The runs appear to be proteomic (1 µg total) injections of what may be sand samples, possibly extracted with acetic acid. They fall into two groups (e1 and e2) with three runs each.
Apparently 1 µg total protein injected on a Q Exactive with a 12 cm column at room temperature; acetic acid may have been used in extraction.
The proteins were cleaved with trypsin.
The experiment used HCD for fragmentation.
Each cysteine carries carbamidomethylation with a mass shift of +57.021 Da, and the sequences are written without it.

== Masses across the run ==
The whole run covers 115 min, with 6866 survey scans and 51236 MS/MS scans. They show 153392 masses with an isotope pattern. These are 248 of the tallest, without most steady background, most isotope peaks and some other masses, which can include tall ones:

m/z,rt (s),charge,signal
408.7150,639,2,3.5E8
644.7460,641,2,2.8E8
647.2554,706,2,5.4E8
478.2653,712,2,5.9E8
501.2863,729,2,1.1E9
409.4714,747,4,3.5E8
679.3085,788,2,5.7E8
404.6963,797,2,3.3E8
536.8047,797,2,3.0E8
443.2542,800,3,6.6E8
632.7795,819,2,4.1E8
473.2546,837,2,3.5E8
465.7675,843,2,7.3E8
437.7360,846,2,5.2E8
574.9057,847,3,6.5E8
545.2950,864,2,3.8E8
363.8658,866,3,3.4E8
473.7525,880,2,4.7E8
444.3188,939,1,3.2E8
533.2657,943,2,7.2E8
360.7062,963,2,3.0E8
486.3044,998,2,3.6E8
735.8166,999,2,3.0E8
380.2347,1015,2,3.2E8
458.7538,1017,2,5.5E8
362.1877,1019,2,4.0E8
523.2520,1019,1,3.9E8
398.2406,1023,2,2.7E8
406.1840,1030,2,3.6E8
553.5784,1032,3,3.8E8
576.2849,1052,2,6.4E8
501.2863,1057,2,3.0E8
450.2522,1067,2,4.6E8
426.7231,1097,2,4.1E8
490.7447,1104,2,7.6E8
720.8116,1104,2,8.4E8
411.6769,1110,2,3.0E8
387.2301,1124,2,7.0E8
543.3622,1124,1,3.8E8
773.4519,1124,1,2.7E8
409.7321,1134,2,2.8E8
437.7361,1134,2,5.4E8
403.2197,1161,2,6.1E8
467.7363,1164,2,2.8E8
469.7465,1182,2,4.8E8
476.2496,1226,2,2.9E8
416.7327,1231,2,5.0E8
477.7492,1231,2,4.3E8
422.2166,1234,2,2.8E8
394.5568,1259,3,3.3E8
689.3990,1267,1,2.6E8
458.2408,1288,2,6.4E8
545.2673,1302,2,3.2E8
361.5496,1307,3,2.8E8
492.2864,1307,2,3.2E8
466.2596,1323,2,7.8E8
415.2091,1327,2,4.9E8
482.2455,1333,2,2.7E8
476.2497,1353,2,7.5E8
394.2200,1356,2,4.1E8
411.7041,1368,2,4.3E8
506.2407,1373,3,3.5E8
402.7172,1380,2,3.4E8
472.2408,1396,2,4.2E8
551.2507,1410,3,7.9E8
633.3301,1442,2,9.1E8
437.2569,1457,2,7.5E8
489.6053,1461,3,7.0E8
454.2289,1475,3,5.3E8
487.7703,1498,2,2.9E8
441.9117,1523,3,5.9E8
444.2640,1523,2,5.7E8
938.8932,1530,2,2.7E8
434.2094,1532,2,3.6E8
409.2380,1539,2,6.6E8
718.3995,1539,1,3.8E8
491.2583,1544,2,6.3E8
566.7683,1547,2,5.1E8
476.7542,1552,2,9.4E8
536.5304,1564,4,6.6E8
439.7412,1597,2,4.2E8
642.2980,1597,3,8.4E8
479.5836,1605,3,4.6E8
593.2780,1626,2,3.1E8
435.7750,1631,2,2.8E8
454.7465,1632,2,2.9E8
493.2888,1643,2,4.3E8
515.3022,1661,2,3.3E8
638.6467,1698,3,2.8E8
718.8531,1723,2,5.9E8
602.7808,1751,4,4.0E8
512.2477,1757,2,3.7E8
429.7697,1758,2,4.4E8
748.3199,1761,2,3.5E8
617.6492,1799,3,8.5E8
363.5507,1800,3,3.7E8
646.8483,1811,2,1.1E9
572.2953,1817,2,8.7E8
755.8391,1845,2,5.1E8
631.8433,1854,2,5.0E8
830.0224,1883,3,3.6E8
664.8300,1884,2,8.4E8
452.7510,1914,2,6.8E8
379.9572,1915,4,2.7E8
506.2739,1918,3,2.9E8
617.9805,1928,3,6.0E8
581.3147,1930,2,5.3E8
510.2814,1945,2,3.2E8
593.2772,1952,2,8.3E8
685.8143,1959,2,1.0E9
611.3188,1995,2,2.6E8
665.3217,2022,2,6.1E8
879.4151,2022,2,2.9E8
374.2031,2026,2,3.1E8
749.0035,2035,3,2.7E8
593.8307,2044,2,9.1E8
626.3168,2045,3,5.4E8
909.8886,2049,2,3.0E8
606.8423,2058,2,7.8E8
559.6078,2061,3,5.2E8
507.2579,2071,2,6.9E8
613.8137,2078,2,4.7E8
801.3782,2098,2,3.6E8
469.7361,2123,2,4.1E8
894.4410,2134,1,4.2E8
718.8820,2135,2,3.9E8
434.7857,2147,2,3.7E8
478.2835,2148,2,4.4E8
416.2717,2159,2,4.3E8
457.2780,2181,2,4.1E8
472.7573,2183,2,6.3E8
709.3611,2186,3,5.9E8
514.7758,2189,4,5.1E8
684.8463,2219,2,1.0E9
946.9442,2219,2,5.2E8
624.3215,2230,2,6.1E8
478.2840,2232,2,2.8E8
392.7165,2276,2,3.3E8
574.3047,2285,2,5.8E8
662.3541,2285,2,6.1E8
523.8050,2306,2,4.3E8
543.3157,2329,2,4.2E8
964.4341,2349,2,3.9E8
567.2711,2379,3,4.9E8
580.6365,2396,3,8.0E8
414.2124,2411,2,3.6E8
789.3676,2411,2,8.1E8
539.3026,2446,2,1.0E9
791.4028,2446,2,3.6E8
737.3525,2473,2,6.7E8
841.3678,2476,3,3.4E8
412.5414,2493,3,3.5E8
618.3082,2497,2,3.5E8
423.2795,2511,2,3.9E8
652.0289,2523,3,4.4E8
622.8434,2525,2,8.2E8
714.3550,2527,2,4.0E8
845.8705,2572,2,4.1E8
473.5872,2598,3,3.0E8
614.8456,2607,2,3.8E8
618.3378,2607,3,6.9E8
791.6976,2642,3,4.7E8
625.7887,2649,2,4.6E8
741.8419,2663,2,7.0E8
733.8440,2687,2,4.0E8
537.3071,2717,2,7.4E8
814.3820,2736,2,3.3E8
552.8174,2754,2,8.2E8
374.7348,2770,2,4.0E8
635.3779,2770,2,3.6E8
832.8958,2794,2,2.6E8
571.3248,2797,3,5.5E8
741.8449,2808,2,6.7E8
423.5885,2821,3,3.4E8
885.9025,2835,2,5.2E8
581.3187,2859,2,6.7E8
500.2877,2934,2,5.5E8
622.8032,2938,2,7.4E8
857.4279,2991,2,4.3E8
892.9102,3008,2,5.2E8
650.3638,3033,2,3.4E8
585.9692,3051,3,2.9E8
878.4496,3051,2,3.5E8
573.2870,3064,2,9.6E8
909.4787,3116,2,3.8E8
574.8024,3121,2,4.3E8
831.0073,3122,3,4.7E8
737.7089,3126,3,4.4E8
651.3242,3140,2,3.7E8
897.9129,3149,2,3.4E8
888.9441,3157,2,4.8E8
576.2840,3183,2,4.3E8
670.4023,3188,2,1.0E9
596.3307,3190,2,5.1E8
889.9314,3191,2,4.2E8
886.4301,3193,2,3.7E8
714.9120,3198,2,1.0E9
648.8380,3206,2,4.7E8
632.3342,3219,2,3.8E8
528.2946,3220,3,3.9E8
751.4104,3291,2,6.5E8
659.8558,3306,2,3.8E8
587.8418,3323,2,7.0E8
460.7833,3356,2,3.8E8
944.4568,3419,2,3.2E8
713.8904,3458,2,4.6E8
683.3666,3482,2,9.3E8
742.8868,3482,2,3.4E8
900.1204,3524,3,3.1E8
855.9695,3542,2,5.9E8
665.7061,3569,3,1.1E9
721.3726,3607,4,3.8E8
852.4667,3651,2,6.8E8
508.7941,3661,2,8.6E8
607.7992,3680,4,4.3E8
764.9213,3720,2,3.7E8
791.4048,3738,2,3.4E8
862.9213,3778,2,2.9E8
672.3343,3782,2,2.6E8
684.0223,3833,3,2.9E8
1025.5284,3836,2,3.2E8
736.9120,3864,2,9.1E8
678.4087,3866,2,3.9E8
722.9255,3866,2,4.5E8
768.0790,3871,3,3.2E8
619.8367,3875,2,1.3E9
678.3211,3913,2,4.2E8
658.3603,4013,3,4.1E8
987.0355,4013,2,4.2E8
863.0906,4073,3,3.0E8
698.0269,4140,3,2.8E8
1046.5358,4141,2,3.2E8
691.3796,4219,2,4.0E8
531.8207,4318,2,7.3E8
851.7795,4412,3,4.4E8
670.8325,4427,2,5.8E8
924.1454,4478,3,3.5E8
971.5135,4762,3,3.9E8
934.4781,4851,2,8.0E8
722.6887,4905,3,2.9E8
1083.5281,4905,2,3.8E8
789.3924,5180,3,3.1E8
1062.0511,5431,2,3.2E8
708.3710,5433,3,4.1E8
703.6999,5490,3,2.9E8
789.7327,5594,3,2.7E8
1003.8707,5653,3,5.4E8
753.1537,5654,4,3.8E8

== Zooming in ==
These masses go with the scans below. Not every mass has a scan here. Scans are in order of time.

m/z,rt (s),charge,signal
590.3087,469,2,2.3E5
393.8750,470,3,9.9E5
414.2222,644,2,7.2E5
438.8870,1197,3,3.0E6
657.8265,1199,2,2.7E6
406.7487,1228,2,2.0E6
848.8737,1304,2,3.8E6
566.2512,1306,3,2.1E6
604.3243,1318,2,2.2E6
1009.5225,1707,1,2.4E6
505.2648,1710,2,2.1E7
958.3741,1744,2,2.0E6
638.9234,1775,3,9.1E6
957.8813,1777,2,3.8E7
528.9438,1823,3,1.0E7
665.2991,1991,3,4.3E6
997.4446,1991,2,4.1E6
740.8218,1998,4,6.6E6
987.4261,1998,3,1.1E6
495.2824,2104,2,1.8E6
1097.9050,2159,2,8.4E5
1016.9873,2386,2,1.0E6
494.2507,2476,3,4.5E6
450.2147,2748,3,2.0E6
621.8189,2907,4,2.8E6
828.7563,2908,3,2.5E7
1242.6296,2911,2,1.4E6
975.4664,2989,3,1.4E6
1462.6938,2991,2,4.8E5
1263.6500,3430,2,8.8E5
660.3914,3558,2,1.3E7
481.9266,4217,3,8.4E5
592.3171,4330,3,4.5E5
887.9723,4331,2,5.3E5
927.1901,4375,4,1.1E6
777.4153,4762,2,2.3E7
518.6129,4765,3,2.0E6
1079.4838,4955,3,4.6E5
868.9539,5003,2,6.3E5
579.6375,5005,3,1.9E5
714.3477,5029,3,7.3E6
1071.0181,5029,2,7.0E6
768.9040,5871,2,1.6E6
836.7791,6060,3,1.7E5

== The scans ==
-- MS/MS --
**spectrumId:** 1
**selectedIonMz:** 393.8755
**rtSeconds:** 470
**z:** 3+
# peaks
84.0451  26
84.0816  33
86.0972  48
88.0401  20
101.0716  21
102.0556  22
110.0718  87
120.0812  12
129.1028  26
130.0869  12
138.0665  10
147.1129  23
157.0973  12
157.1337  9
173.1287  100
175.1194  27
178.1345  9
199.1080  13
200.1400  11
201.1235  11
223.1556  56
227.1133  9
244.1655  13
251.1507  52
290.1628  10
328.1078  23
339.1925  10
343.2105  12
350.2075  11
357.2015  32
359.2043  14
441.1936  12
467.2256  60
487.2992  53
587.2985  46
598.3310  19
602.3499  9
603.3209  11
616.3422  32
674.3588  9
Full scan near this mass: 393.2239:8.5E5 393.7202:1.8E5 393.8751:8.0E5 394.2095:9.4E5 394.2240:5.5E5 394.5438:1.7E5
Top hit: HITDPESRPK - 99%
What each peak is: 147.1129: y1 | 244.1655: y2 | 487.2992: y4 | 616.3422: y5 | 357.2015: y6^2+ | 251.1507: b2 | 467.2256: b4 | 129.1028: y1-H2O | 130.0869: y1-NH3 | 598.3310: y5-H2O | 223.1556: a2 | 84.0451: imm E-H2O | 84.0816: imm K-NH3 | 86.0972: imm L/I | 88.0401: imm D | 102.0556: imm E | 110.0718: imm H

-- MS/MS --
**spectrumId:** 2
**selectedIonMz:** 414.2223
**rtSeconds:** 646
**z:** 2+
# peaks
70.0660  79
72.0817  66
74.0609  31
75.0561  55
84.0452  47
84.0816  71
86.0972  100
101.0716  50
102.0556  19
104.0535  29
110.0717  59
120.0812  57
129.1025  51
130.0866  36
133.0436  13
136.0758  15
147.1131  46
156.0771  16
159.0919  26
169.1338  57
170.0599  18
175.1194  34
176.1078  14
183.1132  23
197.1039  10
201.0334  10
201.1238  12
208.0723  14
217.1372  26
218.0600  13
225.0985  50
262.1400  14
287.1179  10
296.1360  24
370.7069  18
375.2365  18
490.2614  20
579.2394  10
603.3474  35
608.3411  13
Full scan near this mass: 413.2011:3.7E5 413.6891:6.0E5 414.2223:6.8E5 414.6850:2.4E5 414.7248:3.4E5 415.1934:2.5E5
Top hit: SHLDSIR - 99%
What each peak is: 175.1194: y1 | 375.2365: y3 | 490.2614: y4 | 603.3474: y5 | 370.7069: y6^2+ | 225.0985: b2 | 197.1039: a2 | 86.0972: imm L/I | 110.0717: imm H

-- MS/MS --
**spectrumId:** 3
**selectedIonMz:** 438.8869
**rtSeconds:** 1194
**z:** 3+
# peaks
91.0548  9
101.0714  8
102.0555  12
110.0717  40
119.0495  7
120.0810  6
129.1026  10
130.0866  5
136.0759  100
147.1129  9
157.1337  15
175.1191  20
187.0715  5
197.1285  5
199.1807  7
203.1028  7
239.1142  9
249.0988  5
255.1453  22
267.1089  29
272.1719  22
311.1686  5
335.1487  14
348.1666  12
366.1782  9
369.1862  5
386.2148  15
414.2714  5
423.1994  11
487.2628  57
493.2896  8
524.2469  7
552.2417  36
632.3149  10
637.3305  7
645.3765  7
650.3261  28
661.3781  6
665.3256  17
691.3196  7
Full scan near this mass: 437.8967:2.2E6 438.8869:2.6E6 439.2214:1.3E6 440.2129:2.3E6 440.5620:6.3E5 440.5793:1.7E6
Top hit: HEVGELYTNPR - 99%
What each peak is: 175.1191: y1 | 272.1719: y2 | 386.2148: y3 | 487.2628: y4 | 650.3261: y5 | 267.1089: b2 | 366.1782: b3 | 423.1994: b4 | 552.2417: b5 | 665.3256: b6 | 255.1453: y2-NH3 | 369.1862: y3-NH3 | 632.3149: y5-H2O | 249.0988: b2-H2O | 348.1666: b3-H2O | 239.1142: a2 | 524.2469: a5 | 637.3305: a6 | 187.0715: internal GE | 102.0555: imm E | 110.0717: imm H | 136.0759: imm Y

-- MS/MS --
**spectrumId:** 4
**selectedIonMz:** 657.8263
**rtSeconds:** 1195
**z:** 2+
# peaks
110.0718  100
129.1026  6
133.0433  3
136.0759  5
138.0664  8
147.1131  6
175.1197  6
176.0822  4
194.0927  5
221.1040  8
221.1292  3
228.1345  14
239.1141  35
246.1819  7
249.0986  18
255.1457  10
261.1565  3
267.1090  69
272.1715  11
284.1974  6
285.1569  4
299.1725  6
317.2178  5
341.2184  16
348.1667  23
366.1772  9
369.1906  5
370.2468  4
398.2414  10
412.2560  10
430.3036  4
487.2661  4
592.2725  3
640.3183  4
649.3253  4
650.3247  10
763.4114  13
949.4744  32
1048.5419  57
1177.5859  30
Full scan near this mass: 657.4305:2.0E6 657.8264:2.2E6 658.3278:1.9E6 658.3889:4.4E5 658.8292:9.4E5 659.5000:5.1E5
Same neutral mass as scan 3, in a different charge state and at about the same time. Recurring here: that scan's b2, b3, y1, y2, y4 and y5.
Top hit: HEVGELYTNPR - 99%
What each peak is: 175.1197: y1 | 272.1715: y2 | 487.2661: y4 | 650.3247: y5 | 763.4114: y6 | 949.4744: y8 | 1048.5419: y9 | 1177.5859: y10 | 267.1090: b2 | 366.1772: b3 | 255.1457: y2-NH3 | 369.1906: y3-NH3 | 249.0986: b2-H2O | 348.1667: b3-H2O | 239.1141: a2 | 110.0718: imm H | 136.0759: imm Y

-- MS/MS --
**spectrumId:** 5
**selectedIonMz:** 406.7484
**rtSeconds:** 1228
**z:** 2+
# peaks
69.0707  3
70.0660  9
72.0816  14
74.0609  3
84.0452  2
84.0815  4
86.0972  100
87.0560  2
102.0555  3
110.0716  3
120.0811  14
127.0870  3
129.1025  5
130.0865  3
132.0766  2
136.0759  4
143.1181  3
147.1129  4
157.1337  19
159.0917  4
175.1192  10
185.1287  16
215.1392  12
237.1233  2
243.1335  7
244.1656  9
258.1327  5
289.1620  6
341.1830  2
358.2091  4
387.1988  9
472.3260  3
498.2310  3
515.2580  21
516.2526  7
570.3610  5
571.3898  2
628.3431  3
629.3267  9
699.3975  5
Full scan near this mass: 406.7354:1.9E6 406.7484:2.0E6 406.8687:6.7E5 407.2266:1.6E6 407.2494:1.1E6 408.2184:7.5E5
Top hit: IEIVNPK - 98%
What each peak is: 147.1129: y1 | 244.1656: y2 | 358.2091: y3 | 570.3610: y5 | 699.3975: y6 | 243.1335: b2 | 129.1025: y1-H2O | 130.0865: y1-NH3 | 341.1830: y3-NH3 | 215.1392: a2 | 70.0660: imm P | 72.0816: imm V | 84.0452: imm E-H2O | 84.0815: imm K-NH3 | 86.0972: imm L/I | 87.0560: imm N | 102.0555: imm E

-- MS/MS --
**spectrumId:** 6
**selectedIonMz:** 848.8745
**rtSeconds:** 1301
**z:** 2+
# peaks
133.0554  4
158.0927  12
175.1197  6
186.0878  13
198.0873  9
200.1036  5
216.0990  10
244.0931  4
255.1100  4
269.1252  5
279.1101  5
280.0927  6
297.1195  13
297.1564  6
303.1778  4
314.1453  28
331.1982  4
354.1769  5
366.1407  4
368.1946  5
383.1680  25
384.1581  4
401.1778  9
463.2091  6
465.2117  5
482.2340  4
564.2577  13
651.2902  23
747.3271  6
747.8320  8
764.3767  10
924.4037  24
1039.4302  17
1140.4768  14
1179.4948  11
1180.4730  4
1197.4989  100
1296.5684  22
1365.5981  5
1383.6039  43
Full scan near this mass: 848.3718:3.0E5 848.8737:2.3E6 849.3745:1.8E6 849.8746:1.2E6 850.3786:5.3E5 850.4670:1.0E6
Top hit: NAQSVGTDCLSTCQR - 99%
What each peak is: 175.1197: y1 | 303.1778: y2 | 463.2091: y3 | 564.2577: y4 | 651.2902: y5 | 764.3767: y6 | 924.4037: y7 | 1039.4302: y8 | 1140.4768: y9 | 1197.4989: y10 | 1296.5684: y11 | 1383.6039: y12 | 186.0878: b2 | 314.1453: b3 | 401.1778: b4 | 1179.4948: y10-H2O | 1180.4730: y10-NH3 | 1365.5981: y12-H2O | 747.3271: y13-H2O^2+ | 297.1195: b3-NH3 | 383.1680: b4-H2O | 482.2340: b5-H2O | 158.0927: a2 | 198.0873: internal QS-H2O | 200.1036: internal AQ | 216.0990: internal QS | 747.8320: y13-H2O^2+ isotope

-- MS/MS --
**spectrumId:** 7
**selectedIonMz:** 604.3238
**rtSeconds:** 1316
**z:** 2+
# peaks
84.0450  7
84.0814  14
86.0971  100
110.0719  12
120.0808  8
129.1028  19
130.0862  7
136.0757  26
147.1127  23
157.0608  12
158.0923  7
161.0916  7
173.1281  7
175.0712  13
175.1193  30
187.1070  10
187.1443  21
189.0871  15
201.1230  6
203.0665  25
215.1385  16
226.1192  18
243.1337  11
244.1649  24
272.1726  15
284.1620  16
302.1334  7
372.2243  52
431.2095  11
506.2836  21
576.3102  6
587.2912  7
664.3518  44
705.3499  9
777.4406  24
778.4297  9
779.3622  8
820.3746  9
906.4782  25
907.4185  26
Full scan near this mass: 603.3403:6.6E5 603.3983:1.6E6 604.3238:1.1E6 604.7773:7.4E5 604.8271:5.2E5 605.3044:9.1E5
Top hit: TSIELGTPHPR - 99%
What each peak is: 175.1193: y1 | 272.1726: y2 | 506.2836: y4 | 664.3518: y6 | 777.4406: y7 | 906.4782: y8 | 189.0871: b2 | 431.2095: b4 | 158.0923: y1-NH3 | 284.1620: b3-H2O | 161.0916: a2 | 173.1281: internal SI-CO | 201.1230: internal SI | 215.1385: internal IE-CO | 243.1337: internal IE | 84.0450: imm E-H2O | 86.0971: imm L/I | 110.0719: imm H
Probable second peptide in the scan: SDVSDEGFPQK/2 at m/z 604.78, with 147.1127: y1 | 203.0665: b2 | 302.1334: b3 | 372.2243: y3 | 576.3102: y5 | 907.4185: y8

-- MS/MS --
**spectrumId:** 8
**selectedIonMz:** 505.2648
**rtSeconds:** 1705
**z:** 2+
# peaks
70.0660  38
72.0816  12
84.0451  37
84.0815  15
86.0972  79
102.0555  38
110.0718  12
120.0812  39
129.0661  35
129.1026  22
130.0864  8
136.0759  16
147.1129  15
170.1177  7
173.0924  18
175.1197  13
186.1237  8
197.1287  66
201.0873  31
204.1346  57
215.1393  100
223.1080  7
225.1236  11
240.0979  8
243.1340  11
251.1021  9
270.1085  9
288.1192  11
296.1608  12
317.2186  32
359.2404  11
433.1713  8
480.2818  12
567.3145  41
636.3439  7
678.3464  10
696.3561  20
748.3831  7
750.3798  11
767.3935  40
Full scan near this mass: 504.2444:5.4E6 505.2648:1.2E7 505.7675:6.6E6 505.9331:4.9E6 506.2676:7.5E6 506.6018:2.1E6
Top hit: EIAESYLGK - 99%
What each peak is: 147.1129: y1 | 204.1346: y2 | 317.2186: y3 | 480.2818: y4 | 567.3145: y5 | 696.3561: y6 | 767.3935: y7 | 243.1340: b2 | 129.1026: y1-H2O | 130.0864: y1-NH3 | 186.1237: y2-H2O | 678.3464: y6-H2O | 225.1236: b2-H2O | 296.1608: b3-H2O | 102.0555: a1 | 215.1393: a2 | 173.0924: internal AE-CO | 201.0873: internal AE | 223.1080: internal SY-CO | 251.1021: internal SY | 270.1085: internal AES-H2O | 288.1192: internal AES | 84.0451: imm E-H2O | 84.0815: imm K-NH3 | 86.0972: imm L/I | 136.0759: imm Y

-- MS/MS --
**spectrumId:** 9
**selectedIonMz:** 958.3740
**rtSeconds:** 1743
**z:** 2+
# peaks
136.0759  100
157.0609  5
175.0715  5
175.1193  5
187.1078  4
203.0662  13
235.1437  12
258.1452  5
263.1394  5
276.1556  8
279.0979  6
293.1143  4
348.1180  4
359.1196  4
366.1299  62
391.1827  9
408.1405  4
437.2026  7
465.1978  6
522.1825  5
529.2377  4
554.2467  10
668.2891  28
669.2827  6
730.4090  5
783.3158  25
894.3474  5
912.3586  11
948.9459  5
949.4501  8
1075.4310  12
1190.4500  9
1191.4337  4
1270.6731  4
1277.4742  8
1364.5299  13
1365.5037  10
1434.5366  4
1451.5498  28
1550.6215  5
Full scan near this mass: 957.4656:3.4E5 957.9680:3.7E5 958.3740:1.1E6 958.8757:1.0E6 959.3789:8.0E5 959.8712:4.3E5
Top hit: SDYVSSSDYEN[Deamidated]NYDEK - 90% / SDYVSSSDYENN[Deamidated]YDEK - 5%
What each peak is under the best match: 276.1556: y2 | 391.1827: y3 | 554.2467: y4 | 668.2891: y5 | 783.3158: y6 | 912.3586: y7 | 1075.4310: y8 | 1190.4500: y9 | 1277.4742: y10 | 1451.5498: y12 | 1550.6215: y13 | 203.0662: b2 | 366.1299: b3 | 465.1978: b4 | 258.1452: y2-H2O | 894.3474: y7-H2O | 348.1180: b3-H2O | 175.0715: a2 | 437.2026: a4 | 187.1078: internal VS | 235.1437: internal YV-CO | 263.1394: internal YV | 279.0979: internal DY | 293.1143: internal YE | 359.1196: internal EN[Deamidated]N | 408.1405: internal DYE | 522.1825: internal YEN[Deamidated]N | 136.0759: imm Y

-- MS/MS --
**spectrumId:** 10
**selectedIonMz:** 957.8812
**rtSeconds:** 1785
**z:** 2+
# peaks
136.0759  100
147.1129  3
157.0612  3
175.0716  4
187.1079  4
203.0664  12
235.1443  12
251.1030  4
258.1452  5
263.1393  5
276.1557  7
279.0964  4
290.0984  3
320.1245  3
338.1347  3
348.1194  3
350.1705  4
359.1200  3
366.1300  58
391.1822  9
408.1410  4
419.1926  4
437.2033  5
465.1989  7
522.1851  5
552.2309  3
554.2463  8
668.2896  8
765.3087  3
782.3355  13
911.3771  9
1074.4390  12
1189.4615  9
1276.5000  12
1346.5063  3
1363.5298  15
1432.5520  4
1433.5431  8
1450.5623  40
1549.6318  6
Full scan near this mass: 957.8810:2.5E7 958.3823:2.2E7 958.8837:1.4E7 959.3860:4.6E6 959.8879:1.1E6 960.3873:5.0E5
Against scan 9, the neutral mass is about 0.99 Da lighter. The peaks in common include scan 9's b2, b3, b4, y2, y3, y4 and y5. Moved by the same mass: scan 9's y6 to 782.3355, y7 to 911.3771, y8 to 1074.4390, y9 to 1189.4615, y10 to 1276.5000.
Top hit: SDYVSSSDYENNYDEK - 99%
What each peak is: 147.1129: y1 | 276.1557: y2 | 391.1822: y3 | 554.2463: y4 | 668.2896: y5 | 782.3355: y6 | 911.3771: y7 | 1074.4390: y8 | 1189.4615: y9 | 1276.5000: y10 | 1363.5298: y11 | 1450.5623: y12 | 1549.6318: y13 | 203.0664: b2 | 366.1300: b3 | 465.1989: b4 | 552.2309: b5 | 258.1452: y2-H2O | 765.3087: y6-NH3 | 1346.5063: y11-NH3 | 1432.5520: y12-H2O | 1433.5431: y12-NH3 | 348.1194: b3-H2O | 175.0716: a2 | 338.1347: a3 | 437.2033: a4 | 187.1079: internal VS | 235.1443: internal YV-CO | 251.1030: internal DY-CO | 263.1393: internal YV | 279.0964: internal DY | 290.0984: internal SSD | 350.1705: internal YVS | 408.1410: internal DYE | 522.1851: internal DYEN | 136.0759: imm Y

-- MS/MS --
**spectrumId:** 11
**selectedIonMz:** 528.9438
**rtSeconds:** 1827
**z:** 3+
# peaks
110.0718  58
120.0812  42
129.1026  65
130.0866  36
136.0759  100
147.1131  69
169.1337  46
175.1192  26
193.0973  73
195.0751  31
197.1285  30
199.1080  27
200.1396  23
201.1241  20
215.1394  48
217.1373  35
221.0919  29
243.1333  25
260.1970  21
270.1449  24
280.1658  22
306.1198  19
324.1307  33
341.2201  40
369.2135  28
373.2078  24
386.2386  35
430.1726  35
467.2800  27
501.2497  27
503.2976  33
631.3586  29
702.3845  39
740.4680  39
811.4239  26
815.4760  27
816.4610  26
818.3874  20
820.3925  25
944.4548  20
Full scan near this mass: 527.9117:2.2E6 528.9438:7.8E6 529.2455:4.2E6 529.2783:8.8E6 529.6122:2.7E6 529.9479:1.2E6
Top hit: EGHVLTIEGHHEVK - 30%
What each peak is: 147.1131: y1 | 631.3586: y11^2+ | 324.1307: b3 | 129.1026: y1-H2O | 130.0866: y1-NH3 | 818.3874: y7-NH3 | 306.1198: b3-H2O | 110.0718: imm H

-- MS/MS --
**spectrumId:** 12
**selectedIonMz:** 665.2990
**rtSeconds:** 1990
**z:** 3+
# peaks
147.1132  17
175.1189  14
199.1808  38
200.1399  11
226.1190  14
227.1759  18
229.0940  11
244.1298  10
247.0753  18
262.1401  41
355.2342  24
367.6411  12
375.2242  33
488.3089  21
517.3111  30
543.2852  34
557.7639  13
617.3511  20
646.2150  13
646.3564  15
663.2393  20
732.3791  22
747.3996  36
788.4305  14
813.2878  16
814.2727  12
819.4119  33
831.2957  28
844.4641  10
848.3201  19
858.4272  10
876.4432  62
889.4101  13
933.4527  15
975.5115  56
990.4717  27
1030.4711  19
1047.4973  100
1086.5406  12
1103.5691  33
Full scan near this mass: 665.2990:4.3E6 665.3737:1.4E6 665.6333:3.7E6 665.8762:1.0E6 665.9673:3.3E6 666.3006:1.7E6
Top hit: MDTSNNAGGVGGNSDELLDK - 99%
What each peak is: 147.1132: y1 | 262.1401: y2 | 375.2242: y3 | 488.3089: y4 | 617.3511: y5 | 732.3791: y6 | 819.4119: y7 | 933.4527: y8 | 990.4717: y9 | 1047.4973: y10 | 247.0753: b2 | 663.2393: b6 | 848.3201: b9 | 244.1298: y2-H2O | 1030.4711: y10-NH3 | 646.2150: b6-NH3 | 831.2957: b9-NH3 | 229.0940: internal NN
Probable second peptide in the scan: LIQVETEGTIAR/2 at m/z 665.37, with 175.1189: y1 | 227.1759: b2 | 355.2342: b3 | 517.3111: y5 | 646.3564: y6 | 747.3996: y7 | 876.4432: y8 | 975.5115: y9 | 1103.5691: y10

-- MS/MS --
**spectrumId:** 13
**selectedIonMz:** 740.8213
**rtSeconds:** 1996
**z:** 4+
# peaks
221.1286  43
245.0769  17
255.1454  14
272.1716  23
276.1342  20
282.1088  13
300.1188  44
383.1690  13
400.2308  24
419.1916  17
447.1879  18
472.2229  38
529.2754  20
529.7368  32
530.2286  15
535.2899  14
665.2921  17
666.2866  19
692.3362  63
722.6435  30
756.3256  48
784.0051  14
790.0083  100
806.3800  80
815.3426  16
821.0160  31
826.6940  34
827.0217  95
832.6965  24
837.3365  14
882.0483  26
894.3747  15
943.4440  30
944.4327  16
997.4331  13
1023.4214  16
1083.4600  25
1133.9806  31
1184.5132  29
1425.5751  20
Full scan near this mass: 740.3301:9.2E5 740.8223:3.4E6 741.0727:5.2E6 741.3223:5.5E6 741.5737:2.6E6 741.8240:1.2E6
Top hit: ESTFQTTGDVDRYETGDDHNYEQPR - 99%
What each peak is: 272.1716: y2 | 400.2308: y3 | 529.2754: y4 | 692.3362: y5 | 806.3800: y6 | 943.4440: y7 | 472.2229: y7^2+ | 529.7368: y8^2+ | 666.2866: y11^2+ | 997.4331: y16^2+ | 665.2921: y16^3+ | 1083.4600: y18^2+ | 722.6435: y18^3+ | 1133.9806: y19^2+ | 756.3256: y19^3+ | 1184.5132: y20^2+ | 790.0083: y20^3+ | 832.6965: y21^3+ | 255.1454: y2-NH3 | 300.1188: b3-H2O | 447.1879: b4-H2O | 276.1342: internal FQ

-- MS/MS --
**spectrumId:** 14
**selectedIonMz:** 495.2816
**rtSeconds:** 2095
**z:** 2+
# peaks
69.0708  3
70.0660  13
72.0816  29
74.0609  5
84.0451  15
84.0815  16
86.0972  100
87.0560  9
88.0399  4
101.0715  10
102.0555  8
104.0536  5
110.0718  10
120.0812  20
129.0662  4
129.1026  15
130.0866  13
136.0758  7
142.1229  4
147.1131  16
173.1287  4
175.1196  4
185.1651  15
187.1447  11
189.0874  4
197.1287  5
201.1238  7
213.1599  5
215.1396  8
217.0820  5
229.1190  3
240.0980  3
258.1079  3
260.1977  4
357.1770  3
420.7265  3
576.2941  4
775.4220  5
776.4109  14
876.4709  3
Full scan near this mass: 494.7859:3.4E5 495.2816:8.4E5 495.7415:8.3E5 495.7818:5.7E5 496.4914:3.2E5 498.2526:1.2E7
Top hit: ITTLDDLAK - 90%
What each peak is: 147.1131: y1 | 775.4220: y7 | 876.4709: y8 | 215.1396: b2 | 129.1026: y1-H2O | 130.0866: y1-NH3 | 201.1238: y2-NH3 | 197.1287: b2-H2O | 187.1447: a2 | 229.1190: internal LD | 74.0609: imm T | 84.0815: imm K-NH3 | 86.0972: imm L/I | 88.0399: imm D

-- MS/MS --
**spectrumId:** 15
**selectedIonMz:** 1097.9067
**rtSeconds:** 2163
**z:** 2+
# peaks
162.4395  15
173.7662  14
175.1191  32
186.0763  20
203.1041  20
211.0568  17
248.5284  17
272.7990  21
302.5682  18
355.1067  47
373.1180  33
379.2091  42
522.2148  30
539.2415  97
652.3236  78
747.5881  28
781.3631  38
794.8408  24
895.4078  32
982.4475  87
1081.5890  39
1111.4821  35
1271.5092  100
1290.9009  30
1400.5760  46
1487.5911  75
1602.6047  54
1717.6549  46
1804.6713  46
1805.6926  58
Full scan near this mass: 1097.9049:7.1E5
Top hit: ETCSDDSECESNELCGFR - 99%
What each peak is: 175.1191: y1 | 379.2091: y3 | 539.2415: y4 | 652.3236: y5 | 781.3631: y6 | 895.4078: y7 | 982.4475: y8 | 1111.4821: y9 | 1271.5092: y10 | 1400.5760: y11 | 1487.5911: y12 | 1602.6047: y13 | 1717.6549: y14 | 1804.6713: y15 | 522.2148: y4-NH3 | 373.1180: b3-H2O | 203.1041: a2

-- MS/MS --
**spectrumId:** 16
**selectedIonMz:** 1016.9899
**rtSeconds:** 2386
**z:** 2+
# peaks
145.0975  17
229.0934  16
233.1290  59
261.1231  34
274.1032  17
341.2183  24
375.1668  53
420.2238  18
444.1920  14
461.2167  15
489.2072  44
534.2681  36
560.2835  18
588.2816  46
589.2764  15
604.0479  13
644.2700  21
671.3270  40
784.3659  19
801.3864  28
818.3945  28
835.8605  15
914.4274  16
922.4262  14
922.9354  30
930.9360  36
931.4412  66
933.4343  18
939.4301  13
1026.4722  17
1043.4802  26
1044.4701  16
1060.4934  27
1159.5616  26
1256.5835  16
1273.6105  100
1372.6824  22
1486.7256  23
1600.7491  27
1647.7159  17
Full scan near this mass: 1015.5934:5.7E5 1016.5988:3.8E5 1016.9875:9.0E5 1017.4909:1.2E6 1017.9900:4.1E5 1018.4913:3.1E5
Top hit: TAPYNNVNVQNFHNSWK - 99%
What each peak is: 420.2238: y3 | 534.2681: y4 | 671.3270: y5 | 818.3945: y6 | 1060.4934: y8 | 1159.5616: y9 | 1273.6105: y10 | 1372.6824: y11 | 1486.7256: y12 | 1600.7491: y13 | 930.9360: y15^2+ | 914.4274: y7-H2O | 1043.4802: y8-NH3 | 1256.5835: y10-NH3 | 922.4262: y15-NH3^2+ | 644.2700: b6-NH3 | 145.0975: a2 | 229.0934: internal NN | 233.1290: internal PY-CO | 261.1231: internal PY | 375.1668: internal PYN | 489.2072: internal PYNN | 588.2816: internal PYNNV | 931.4412: y15^2+ isotope

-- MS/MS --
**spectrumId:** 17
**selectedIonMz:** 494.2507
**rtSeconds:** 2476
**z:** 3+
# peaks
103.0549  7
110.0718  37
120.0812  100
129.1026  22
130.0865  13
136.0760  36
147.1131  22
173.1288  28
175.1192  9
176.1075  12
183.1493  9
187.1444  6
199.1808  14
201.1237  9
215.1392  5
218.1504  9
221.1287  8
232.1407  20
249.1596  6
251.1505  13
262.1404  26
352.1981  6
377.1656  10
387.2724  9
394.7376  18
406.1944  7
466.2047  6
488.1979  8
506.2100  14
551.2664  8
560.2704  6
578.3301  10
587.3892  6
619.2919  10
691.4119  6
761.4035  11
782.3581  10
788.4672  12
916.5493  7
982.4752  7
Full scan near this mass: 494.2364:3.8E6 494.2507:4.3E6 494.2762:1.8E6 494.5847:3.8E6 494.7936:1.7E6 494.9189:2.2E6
Top hit: FTLHTVYIEDDK - 99%
What each peak is: 147.1131: y1 | 262.1404: y2 | 377.1656: y3 | 506.2100: y4 | 619.2919: y5 | 782.3581: y6 | 982.4752: y8 | 560.2704: y9^2+ | 129.1026: y1-H2O | 130.0865: y1-NH3 | 488.1979: y4-H2O | 551.2664: y9-H2O^2+ | 221.1287: a2 | 173.1288: internal TV-CO | 187.1444: internal TL-CO | 201.1237: internal TV | 215.1392: internal TL | 251.1505: internal LH | 352.1981: internal TLH | 110.0718: imm H | 120.0812: imm F | 136.0760: imm Y

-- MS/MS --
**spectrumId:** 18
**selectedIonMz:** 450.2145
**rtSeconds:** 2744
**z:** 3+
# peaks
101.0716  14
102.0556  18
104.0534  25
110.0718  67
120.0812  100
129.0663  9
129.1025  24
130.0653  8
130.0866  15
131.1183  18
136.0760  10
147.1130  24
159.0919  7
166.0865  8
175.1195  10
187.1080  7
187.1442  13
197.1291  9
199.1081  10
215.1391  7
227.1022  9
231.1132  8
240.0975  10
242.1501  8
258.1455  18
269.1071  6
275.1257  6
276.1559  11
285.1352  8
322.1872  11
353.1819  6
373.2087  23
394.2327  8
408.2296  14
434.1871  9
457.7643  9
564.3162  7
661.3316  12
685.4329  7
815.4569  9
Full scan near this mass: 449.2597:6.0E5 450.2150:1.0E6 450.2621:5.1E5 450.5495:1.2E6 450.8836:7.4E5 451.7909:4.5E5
Top hit: QIQGM[Oxidation]DPLGDMK - 40% / QIQGMDPLGDM[Oxidation]K - 20%
What each peak is under the best match: 147.1130: y1 | 242.1501: b2 | 129.1025: y1-H2O | 130.0866: y1-NH3 | 353.1819: b3-NH3 | 101.0716: a1 | 104.0534: imm M

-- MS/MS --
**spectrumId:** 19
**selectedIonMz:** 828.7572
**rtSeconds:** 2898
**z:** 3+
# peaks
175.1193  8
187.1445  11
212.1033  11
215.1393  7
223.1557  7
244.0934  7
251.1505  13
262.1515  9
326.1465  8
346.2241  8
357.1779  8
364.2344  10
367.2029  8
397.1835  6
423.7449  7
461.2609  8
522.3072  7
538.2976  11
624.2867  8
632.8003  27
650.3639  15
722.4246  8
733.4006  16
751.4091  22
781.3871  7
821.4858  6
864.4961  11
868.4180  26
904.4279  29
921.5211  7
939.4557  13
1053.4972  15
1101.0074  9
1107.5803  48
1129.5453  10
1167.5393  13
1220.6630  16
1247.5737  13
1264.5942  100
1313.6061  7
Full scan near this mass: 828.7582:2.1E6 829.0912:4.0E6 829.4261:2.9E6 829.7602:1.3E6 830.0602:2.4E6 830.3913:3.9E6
Top hit: HLISAQTLGADIPNNASNEYISR - 99%
What each peak is: 175.1193: y1 | 262.1515: y2 | 538.2976: y4 | 781.3871: y6 | 868.4180: y7 | 939.4557: y8 | 1053.4972: y9 | 1167.5393: y10 | 1264.5942: y11 | 632.8003: y11^2+ | 251.1505: b2 | 364.2344: b3 | 522.3072: b5 | 650.3639: b6 | 751.4091: b7 | 864.4961: b8 | 921.5211: b9 | 461.2609: b9^2+ | 1107.5803: b11 | 1220.6630: b12 | 1247.5737: y11-NH3 | 624.2867: y11-NH3^2+ | 346.2241: b3-H2O | 733.4006: b7-H2O | 367.2029: b7-H2O^2+ | 423.7449: b8-H2O^2+ | 223.1557: a2 | 187.1445: internal TL-CO | 212.1033: internal PN | 215.1393: internal TL | 244.0934: internal NE | 326.1465: internal PNN | 357.1779: internal LGAD | 397.1835: internal PNNA

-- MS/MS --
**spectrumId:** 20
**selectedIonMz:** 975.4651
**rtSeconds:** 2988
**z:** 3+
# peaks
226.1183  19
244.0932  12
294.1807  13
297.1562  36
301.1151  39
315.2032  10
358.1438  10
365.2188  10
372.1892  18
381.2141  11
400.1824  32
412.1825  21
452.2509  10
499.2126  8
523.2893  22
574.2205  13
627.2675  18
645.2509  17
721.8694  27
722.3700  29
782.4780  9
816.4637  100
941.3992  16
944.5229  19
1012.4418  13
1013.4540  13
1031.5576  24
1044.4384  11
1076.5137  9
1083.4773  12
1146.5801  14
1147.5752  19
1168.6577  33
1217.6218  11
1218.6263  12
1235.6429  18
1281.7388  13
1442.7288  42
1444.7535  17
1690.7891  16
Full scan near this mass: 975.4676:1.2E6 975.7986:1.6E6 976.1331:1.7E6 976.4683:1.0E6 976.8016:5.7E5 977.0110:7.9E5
Top hit: DGAGVPMETDAPAQAAPGAADSGAPPVAASFK - 90%
What each peak is: 294.1807: y2 | 381.2141: y3 | 452.2509: y4 | 523.2893: y5 | 816.4637: y8 | 944.5229: y10 | 1031.5576: y11 | 1146.5801: y12 | 1217.6218: y13 | 1442.7288: y16 | 721.8694: y16^2+ | 244.0932: b3 | 301.1151: b4 | 400.1824: b5 | 1044.4384: b11 | 372.1892: a5 | 226.1183: internal APG | 297.1562: internal PAQ | 358.1438: internal PME | 365.2188: internal APPV | 412.1825: internal PGAAD | 499.2126: internal PGAADS | 574.2205: internal PMETD | 722.3700: y16^2+ isotope | 1147.5752: y12 isotope | 1218.6263: y13 isotope

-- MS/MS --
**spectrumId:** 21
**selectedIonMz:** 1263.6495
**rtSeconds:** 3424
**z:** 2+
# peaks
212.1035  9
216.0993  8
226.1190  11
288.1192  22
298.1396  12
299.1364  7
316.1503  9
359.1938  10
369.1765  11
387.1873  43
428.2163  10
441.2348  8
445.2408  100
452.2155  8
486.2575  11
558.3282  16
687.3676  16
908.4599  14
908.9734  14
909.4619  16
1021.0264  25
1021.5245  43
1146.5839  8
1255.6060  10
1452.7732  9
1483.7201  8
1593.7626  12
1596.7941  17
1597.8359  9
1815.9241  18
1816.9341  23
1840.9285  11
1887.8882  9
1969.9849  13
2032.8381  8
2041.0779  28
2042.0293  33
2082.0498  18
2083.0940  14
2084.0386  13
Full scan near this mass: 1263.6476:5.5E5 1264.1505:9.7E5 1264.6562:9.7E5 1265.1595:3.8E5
Top hit: VSEAVPQPEHGVYTVFVELPNSK - 90%
What each peak is: 445.2408: y4 | 558.3282: y5 | 687.3676: y6 | 1452.7732: y13 | 1815.9241: y16 | 908.4599: y16^2+ | 1021.0264: y18^2+ | 316.1503: b3 | 387.1873: b4 | 486.2575: b5 | 2082.0498: b19 | 428.2163: y4-NH3 | 298.1396: b3-H2O | 369.1765: b4-H2O | 359.1938: a4 | 212.1035: internal PN | 226.1190: internal PQ | 288.1192: internal SEA | 299.1364: internal PNS | 452.2155: internal PQPE | 1021.5245: y18^2+ isotope | 1816.9341: y16 isotope

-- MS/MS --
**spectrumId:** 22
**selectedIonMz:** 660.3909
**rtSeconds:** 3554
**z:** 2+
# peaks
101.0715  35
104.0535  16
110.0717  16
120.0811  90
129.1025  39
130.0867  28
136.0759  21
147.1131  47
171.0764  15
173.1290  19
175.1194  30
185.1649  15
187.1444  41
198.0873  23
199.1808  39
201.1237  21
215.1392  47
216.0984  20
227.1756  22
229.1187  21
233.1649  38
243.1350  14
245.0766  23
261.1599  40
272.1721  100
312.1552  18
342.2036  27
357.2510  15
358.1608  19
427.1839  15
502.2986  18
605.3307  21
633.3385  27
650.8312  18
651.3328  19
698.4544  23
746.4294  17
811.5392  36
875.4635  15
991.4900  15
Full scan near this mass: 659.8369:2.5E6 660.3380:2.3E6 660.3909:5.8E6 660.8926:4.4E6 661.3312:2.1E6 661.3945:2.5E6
Top hit: LFVINKPDVFK - 45%
What each peak is: 147.1131: y1 | 605.3307: y5 | 261.1599: b2 | 129.1025: y1-H2O | 130.0867: y1-NH3 | 233.1649: a2 | 312.1552: internal PDV | 120.0811: imm F

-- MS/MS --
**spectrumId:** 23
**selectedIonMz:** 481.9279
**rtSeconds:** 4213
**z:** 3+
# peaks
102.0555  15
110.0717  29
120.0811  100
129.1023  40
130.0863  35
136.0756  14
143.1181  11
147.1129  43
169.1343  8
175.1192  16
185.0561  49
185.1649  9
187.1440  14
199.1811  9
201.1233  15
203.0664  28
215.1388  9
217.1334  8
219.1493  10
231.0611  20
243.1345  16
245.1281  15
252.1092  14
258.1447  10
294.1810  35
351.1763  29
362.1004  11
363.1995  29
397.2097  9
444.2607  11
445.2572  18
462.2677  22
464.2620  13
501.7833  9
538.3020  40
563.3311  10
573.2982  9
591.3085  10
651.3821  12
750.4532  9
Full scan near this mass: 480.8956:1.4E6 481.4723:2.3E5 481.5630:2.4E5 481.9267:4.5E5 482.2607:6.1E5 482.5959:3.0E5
Top hit: DDIVNHVIPFFK - 99%
What each peak is: 147.1129: y1 | 294.1810: y2 | 538.3020: y4 | 651.3821: y5 | 750.4532: y6 | 444.2607: y7^2+ | 231.0611: b2 | 129.1023: y1-H2O | 130.0863: y1-NH3 | 203.0664: a2 | 217.1334: internal PF-CO | 245.1281: internal PF | 252.1092: internal NH | 351.1763: internal VNH | 464.2620: internal IVNH | 110.0717: imm H | 120.0811: imm F

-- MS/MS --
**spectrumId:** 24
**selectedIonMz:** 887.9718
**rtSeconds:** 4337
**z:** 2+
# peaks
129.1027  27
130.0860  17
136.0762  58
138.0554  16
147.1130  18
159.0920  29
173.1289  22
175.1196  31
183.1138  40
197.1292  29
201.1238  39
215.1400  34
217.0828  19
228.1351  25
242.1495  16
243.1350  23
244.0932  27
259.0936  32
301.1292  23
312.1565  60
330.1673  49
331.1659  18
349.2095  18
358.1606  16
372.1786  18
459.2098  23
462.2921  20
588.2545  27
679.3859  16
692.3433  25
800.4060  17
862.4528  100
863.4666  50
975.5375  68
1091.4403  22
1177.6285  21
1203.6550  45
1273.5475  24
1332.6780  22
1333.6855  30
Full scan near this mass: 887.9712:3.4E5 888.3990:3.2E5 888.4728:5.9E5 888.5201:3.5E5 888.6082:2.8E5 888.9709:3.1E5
Top hit: ISEIEEVLGIDDLTTK - 99%
What each peak is: 147.1130: y1 | 349.2095: y3 | 462.2921: y4 | 692.3433: y6 | 862.4528: y8 | 975.5375: y9 | 1203.6550: y11 | 1332.6780: y12 | 201.1238: b2 | 330.1673: b3 | 800.4060: b7 | 129.1027: y1-H2O | 130.0860: y1-NH3 | 183.1138: b2-H2O | 312.1565: b3-H2O | 173.1289: a2 | 197.1292: internal LT-H2O | 215.1400: internal LT | 217.0828: internal SE | 243.1350: internal EI | 259.0936: internal EE | 358.1606: internal EEV | 372.1786: internal EIE | 459.2098: internal SEIE | 1333.6855: y12 isotope

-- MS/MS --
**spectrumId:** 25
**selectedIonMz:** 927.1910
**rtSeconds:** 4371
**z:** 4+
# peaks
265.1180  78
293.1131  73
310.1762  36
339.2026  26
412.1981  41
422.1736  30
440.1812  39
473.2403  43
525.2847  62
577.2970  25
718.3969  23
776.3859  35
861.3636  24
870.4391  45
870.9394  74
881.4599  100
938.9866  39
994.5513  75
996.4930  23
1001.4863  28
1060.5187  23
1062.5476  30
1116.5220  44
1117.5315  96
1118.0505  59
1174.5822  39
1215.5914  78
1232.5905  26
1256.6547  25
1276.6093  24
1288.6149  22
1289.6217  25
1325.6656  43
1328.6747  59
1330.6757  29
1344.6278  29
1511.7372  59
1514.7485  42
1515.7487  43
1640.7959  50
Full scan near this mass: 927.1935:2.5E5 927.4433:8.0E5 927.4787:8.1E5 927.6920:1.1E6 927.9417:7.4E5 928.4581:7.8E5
Top hit: EYFLANTYQNDINEDNPLGTHGHLAMAVGELMK - 90%
What each peak is: 577.2970: y5 | 1062.5476: y10 | 1256.6547: y12 | 776.3859: y15^2+ | 881.4599: y17^2+ | 1060.5187: y20^2+ | 1117.5315: y21^2+ | 1288.6149: y24^2+ | 293.1131: b2 | 440.1812: b3 | 422.1736: b3-H2O | 265.1180: a2

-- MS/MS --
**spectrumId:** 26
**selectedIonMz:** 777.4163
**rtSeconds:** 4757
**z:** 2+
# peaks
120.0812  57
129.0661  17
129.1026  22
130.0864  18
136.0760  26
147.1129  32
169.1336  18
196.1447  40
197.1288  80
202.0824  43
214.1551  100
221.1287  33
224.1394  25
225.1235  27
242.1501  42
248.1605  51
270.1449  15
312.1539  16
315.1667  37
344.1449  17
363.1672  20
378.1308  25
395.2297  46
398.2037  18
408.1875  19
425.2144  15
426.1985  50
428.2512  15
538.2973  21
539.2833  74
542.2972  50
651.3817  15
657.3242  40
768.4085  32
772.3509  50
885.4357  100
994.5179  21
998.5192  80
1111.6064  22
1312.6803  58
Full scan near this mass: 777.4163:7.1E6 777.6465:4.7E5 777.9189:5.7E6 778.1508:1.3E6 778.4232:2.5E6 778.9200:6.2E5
Top hit: QLSNLLLDDFFTK - 99%
What each peak is: 147.1129: y1 | 248.1605: y2 | 395.2297: y3 | 542.2972: y4 | 657.3242: y5 | 772.3509: y6 | 885.4357: y7 | 998.5192: y8 | 1111.6064: y9 | 1312.6803: y11 | 242.1501: b2 | 129.1026: y1-H2O | 130.0864: y1-NH3 | 224.1394: b2-H2O | 225.1235: b2-NH3 | 312.1539: b3-NH3 | 425.2144: b4-H2O | 426.1985: b4-NH3 | 538.2973: b5-H2O | 539.2833: b5-NH3 | 651.3817: b6-H2O | 994.5179: b9-H2O | 214.1551: a2 | 768.4085: precursor-H2O^2+ | 202.0824: internal SN | 315.1667: internal LSN | 344.1449: internal LDD | 378.1308: internal DDF | 428.2512: internal LSNL | 120.0812: imm F

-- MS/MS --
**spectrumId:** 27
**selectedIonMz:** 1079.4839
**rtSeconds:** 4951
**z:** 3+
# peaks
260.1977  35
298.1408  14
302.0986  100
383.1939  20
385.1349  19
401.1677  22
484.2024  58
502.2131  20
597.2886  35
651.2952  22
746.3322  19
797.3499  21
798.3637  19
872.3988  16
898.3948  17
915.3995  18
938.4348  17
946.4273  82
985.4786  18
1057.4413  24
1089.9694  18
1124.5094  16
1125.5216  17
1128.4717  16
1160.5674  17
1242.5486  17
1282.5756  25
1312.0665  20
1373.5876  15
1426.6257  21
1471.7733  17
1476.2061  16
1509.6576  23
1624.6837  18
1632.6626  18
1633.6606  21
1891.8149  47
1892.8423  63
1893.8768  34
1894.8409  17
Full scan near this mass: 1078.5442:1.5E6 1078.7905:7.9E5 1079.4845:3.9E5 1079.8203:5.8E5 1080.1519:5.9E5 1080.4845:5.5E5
Top hit: DADVTIMNEAGLDPGIDHMLAMECFDDIK - 90%
What each peak is: 260.1977: y2 | 797.3499: y6 | 1057.4413: y8 | 1128.4717: y9 | 1509.6576: y12 | 1624.6837: y13 | 946.4273: y16^2+ | 1124.5094: y20^2+ | 302.0986: b3 | 401.1677: b4 | 502.2131: b5 | 746.3322: b7 | 484.2024: b5-H2O | 597.2886: b6-H2O | 383.1939: internal GLDP | 651.2952: internal PGIDHM

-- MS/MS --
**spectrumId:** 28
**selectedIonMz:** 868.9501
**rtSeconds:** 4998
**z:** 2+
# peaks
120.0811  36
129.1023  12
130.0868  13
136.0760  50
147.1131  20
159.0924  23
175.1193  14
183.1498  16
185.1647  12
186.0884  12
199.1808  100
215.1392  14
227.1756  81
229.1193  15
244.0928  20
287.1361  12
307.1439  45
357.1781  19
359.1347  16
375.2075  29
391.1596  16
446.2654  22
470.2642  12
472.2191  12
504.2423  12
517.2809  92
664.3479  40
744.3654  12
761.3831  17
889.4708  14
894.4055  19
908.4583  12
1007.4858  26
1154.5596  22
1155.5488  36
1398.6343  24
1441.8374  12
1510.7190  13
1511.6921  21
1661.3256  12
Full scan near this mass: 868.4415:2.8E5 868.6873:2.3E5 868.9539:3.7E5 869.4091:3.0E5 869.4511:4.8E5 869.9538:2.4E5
Top hit: IIIDQFLDDFPLCK - 99%
What each peak is: 147.1131: y1 | 307.1439: y2 | 517.2809: y4 | 664.3479: y5 | 894.4055: y7 | 1007.4858: y8 | 504.2423: y8^2+ | 1154.5596: y9 | 1510.7190: y12 | 227.1756: b2 | 129.1023: y1-H2O | 130.0868: y1-NH3 | 199.1808: a2 | 229.1193: internal ID | 244.0928: internal DQ | 357.1781: internal IDQ | 391.1596: internal DQF | 470.2642: internal IIDQ | 120.0811: imm F

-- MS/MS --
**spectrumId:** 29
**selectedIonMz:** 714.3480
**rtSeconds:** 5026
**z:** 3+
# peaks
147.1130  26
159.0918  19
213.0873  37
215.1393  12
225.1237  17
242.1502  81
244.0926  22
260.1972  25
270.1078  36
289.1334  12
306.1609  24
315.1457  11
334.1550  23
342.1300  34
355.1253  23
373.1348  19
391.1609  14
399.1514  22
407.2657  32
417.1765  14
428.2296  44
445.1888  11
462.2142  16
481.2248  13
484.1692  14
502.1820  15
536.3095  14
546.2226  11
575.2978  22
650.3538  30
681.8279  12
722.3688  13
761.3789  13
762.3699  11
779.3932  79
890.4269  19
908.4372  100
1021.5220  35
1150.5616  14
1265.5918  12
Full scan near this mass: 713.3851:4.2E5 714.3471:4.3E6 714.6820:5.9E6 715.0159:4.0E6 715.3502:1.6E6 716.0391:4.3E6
Top hit: IQWFFGPDELEENEFLK - 99%
What each peak is: 147.1130: y1 | 260.1972: y2 | 407.2657: y3 | 536.3095: y4 | 650.3538: y5 | 908.4372: y7 | 1021.5220: y8 | 1150.5616: y9 | 1265.5918: y10 | 681.8279: y11^2+ | 242.1502: b2 | 428.2296: b3 | 575.2978: b4 | 722.3688: b5 | 779.3932: b6 | 890.4269: y7-H2O | 225.1237: b2-NH3 | 761.3789: b6-H2O | 213.0873: internal PD | 244.0926: internal EN | 270.1078: internal GPD | 306.1609: internal WF-CO | 315.1457: internal QW | 334.1550: internal WF | 342.1300: internal PDE | 355.1253: internal EEN-H2O | 373.1348: internal EEN | 391.1609: internal NEF | 399.1514: internal GPDE | 417.1765: internal FGPD | 462.2142: internal QWF | 481.2248: internal WFF | 502.1820: internal EENE | 159.0918: imm W

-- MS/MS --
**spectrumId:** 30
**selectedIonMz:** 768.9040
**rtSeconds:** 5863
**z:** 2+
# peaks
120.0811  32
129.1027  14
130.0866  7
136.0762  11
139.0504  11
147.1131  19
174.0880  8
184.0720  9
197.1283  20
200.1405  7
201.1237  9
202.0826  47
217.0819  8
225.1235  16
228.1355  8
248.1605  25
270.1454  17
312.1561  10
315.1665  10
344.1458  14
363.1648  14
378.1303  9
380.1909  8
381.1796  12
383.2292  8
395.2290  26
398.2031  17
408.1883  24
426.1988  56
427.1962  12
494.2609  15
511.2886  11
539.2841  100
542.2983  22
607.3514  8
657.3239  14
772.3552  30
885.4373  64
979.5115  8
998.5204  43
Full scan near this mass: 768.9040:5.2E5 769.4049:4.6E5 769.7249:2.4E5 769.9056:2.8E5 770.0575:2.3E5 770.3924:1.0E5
Compared with scan 26, the neutral mass is about 17.02 Da lighter. Recurring here: scan 26's y1, y2, y3, y4, y5, y6, y7 and y8. Shifted by that mass: that scan's b2 to 225.1235.
Top hit: [Gln->pyro-Glu]-QLSNLLLDDFFTK - 99%
What each peak is: 147.1131: y1 | 248.1605: y2 | 395.2290: y3 | 542.2983: y4 | 657.3239: y5 | 772.3552: y6 | 885.4373: y7 | 998.5204: y8 | 225.1235: b2 | 312.1561: b3 | 426.1988: b4 | 539.2841: b5 | 129.1027: y1-H2O | 130.0866: y1-NH3 | 408.1883: b4-H2O | 197.1283: a2 | 398.2031: a4 | 511.2886: a5 | 174.0880: internal SN-CO | 184.0720: internal SN-H2O | 200.1405: internal NL-CO | 201.1237: internal LS | 202.0826: internal SN | 228.1355: internal NL | 315.1665: internal LSN | 344.1458: internal LDD | 378.1303: internal DDF | 120.0811: imm F

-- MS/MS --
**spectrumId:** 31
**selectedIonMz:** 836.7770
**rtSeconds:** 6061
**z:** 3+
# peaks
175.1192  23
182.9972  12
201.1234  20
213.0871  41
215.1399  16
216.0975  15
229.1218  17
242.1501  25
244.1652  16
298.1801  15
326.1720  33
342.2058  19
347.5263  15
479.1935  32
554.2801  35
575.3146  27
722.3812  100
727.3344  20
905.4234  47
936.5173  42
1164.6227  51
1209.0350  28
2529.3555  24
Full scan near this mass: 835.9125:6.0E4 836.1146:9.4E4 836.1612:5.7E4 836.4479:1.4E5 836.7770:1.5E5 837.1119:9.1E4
Top hit: IQGM[Oxidation]GTGMIPDILDLTLFSEALR as its M+1 isotope - 50% / IQGMGTGM[Oxidation]IPDILDLTLFSEALR as its M+1 isotope - 35%
What each peak is under the best match: 175.1192: y1 | 575.3146: y5 | 722.3812: y6 | 936.5173: y8 | 1164.6227: y10 | 242.1501: b2 | 905.4234: b9 | 213.0871: internal PD | 215.1399: internal LT | 216.0975: internal GTG | 326.1720: internal IPD | 554.2801: internal PDILD

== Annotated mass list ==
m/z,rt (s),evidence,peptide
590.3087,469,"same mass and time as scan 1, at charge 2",HITDPESRPK
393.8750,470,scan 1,HITDPESRPK
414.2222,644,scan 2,SHLDSIR
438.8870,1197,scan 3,HEVGELYTNPR
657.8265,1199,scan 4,HEVGELYTNPR
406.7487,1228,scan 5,IEIVNPK
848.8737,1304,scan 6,NAQSVGTDCLSTCQR
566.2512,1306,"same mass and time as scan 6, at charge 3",NAQSVGTDCLSTCQR
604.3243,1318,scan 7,TSIELGTPHPR
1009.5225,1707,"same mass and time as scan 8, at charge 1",EIAESYLGK
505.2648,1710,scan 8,EIAESYLGK
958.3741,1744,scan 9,SDYVSSSDYEN[Deamidated]NYDEK (site uncertain)
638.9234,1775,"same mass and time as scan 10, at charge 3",SDYVSSSDYENNYDEK
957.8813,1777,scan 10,SDYVSSSDYENNYDEK
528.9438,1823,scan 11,EGHVLTIEGHHEVK (only a guess)
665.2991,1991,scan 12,MDTSNNAGGVGGNSDELLDK
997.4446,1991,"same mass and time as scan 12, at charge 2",MDTSNNAGGVGGNSDELLDK
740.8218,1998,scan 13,ESTFQTTGDVDRYETGDDHNYEQPR
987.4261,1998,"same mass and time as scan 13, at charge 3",ESTFQTTGDVDRYETGDDHNYEQPR
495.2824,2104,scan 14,ITTLDDLAK
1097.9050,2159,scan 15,ETCSDDSECESNELCGFR
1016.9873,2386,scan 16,TAPYNNVNVQNFHNSWK
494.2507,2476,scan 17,FTLHTVYIEDDK
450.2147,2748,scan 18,QIQGM[Oxidation]DPLGDMK (only a guess)
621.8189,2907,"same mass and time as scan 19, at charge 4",HLISAQTLGADIPNNASNEYISR
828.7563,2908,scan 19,HLISAQTLGADIPNNASNEYISR
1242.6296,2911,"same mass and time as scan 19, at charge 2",HLISAQTLGADIPNNASNEYISR
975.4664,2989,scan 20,DGAGVPMETDAPAQAAPGAADSGAPPVAASFK
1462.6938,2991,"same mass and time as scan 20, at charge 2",DGAGVPMETDAPAQAAPGAADSGAPPVAASFK
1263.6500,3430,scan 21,VSEAVPQPEHGVYTVFVELPNSK
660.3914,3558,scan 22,LFVINKPDVFK (only a guess)
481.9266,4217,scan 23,DDIVNHVIPFFK
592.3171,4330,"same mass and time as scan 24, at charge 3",ISEIEEVLGIDDLTTK
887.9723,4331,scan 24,ISEIEEVLGIDDLTTK
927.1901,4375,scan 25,EYFLANTYQNDINEDNPLGTHGHLAMAVGELMK
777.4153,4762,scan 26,QLSNLLLDDFFTK
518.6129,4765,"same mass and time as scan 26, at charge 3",QLSNLLLDDFFTK
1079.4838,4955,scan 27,DADVTIMNEAGLDPGIDHMLAMECFDDIK
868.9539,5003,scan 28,IIIDQFLDDFPLCK
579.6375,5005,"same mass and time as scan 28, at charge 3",IIIDQFLDDFPLCK
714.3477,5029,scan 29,IQWFFGPDELEENEFLK
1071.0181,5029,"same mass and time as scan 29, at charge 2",IQWFFGPDELEENEFLK
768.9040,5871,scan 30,[Gln->pyro-Glu]-QLSNLLLDDFFTK
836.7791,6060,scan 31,IQGM[Oxidation]GTGMIPDILDLTLFSEALR as its M+1 isotope (site uncertain)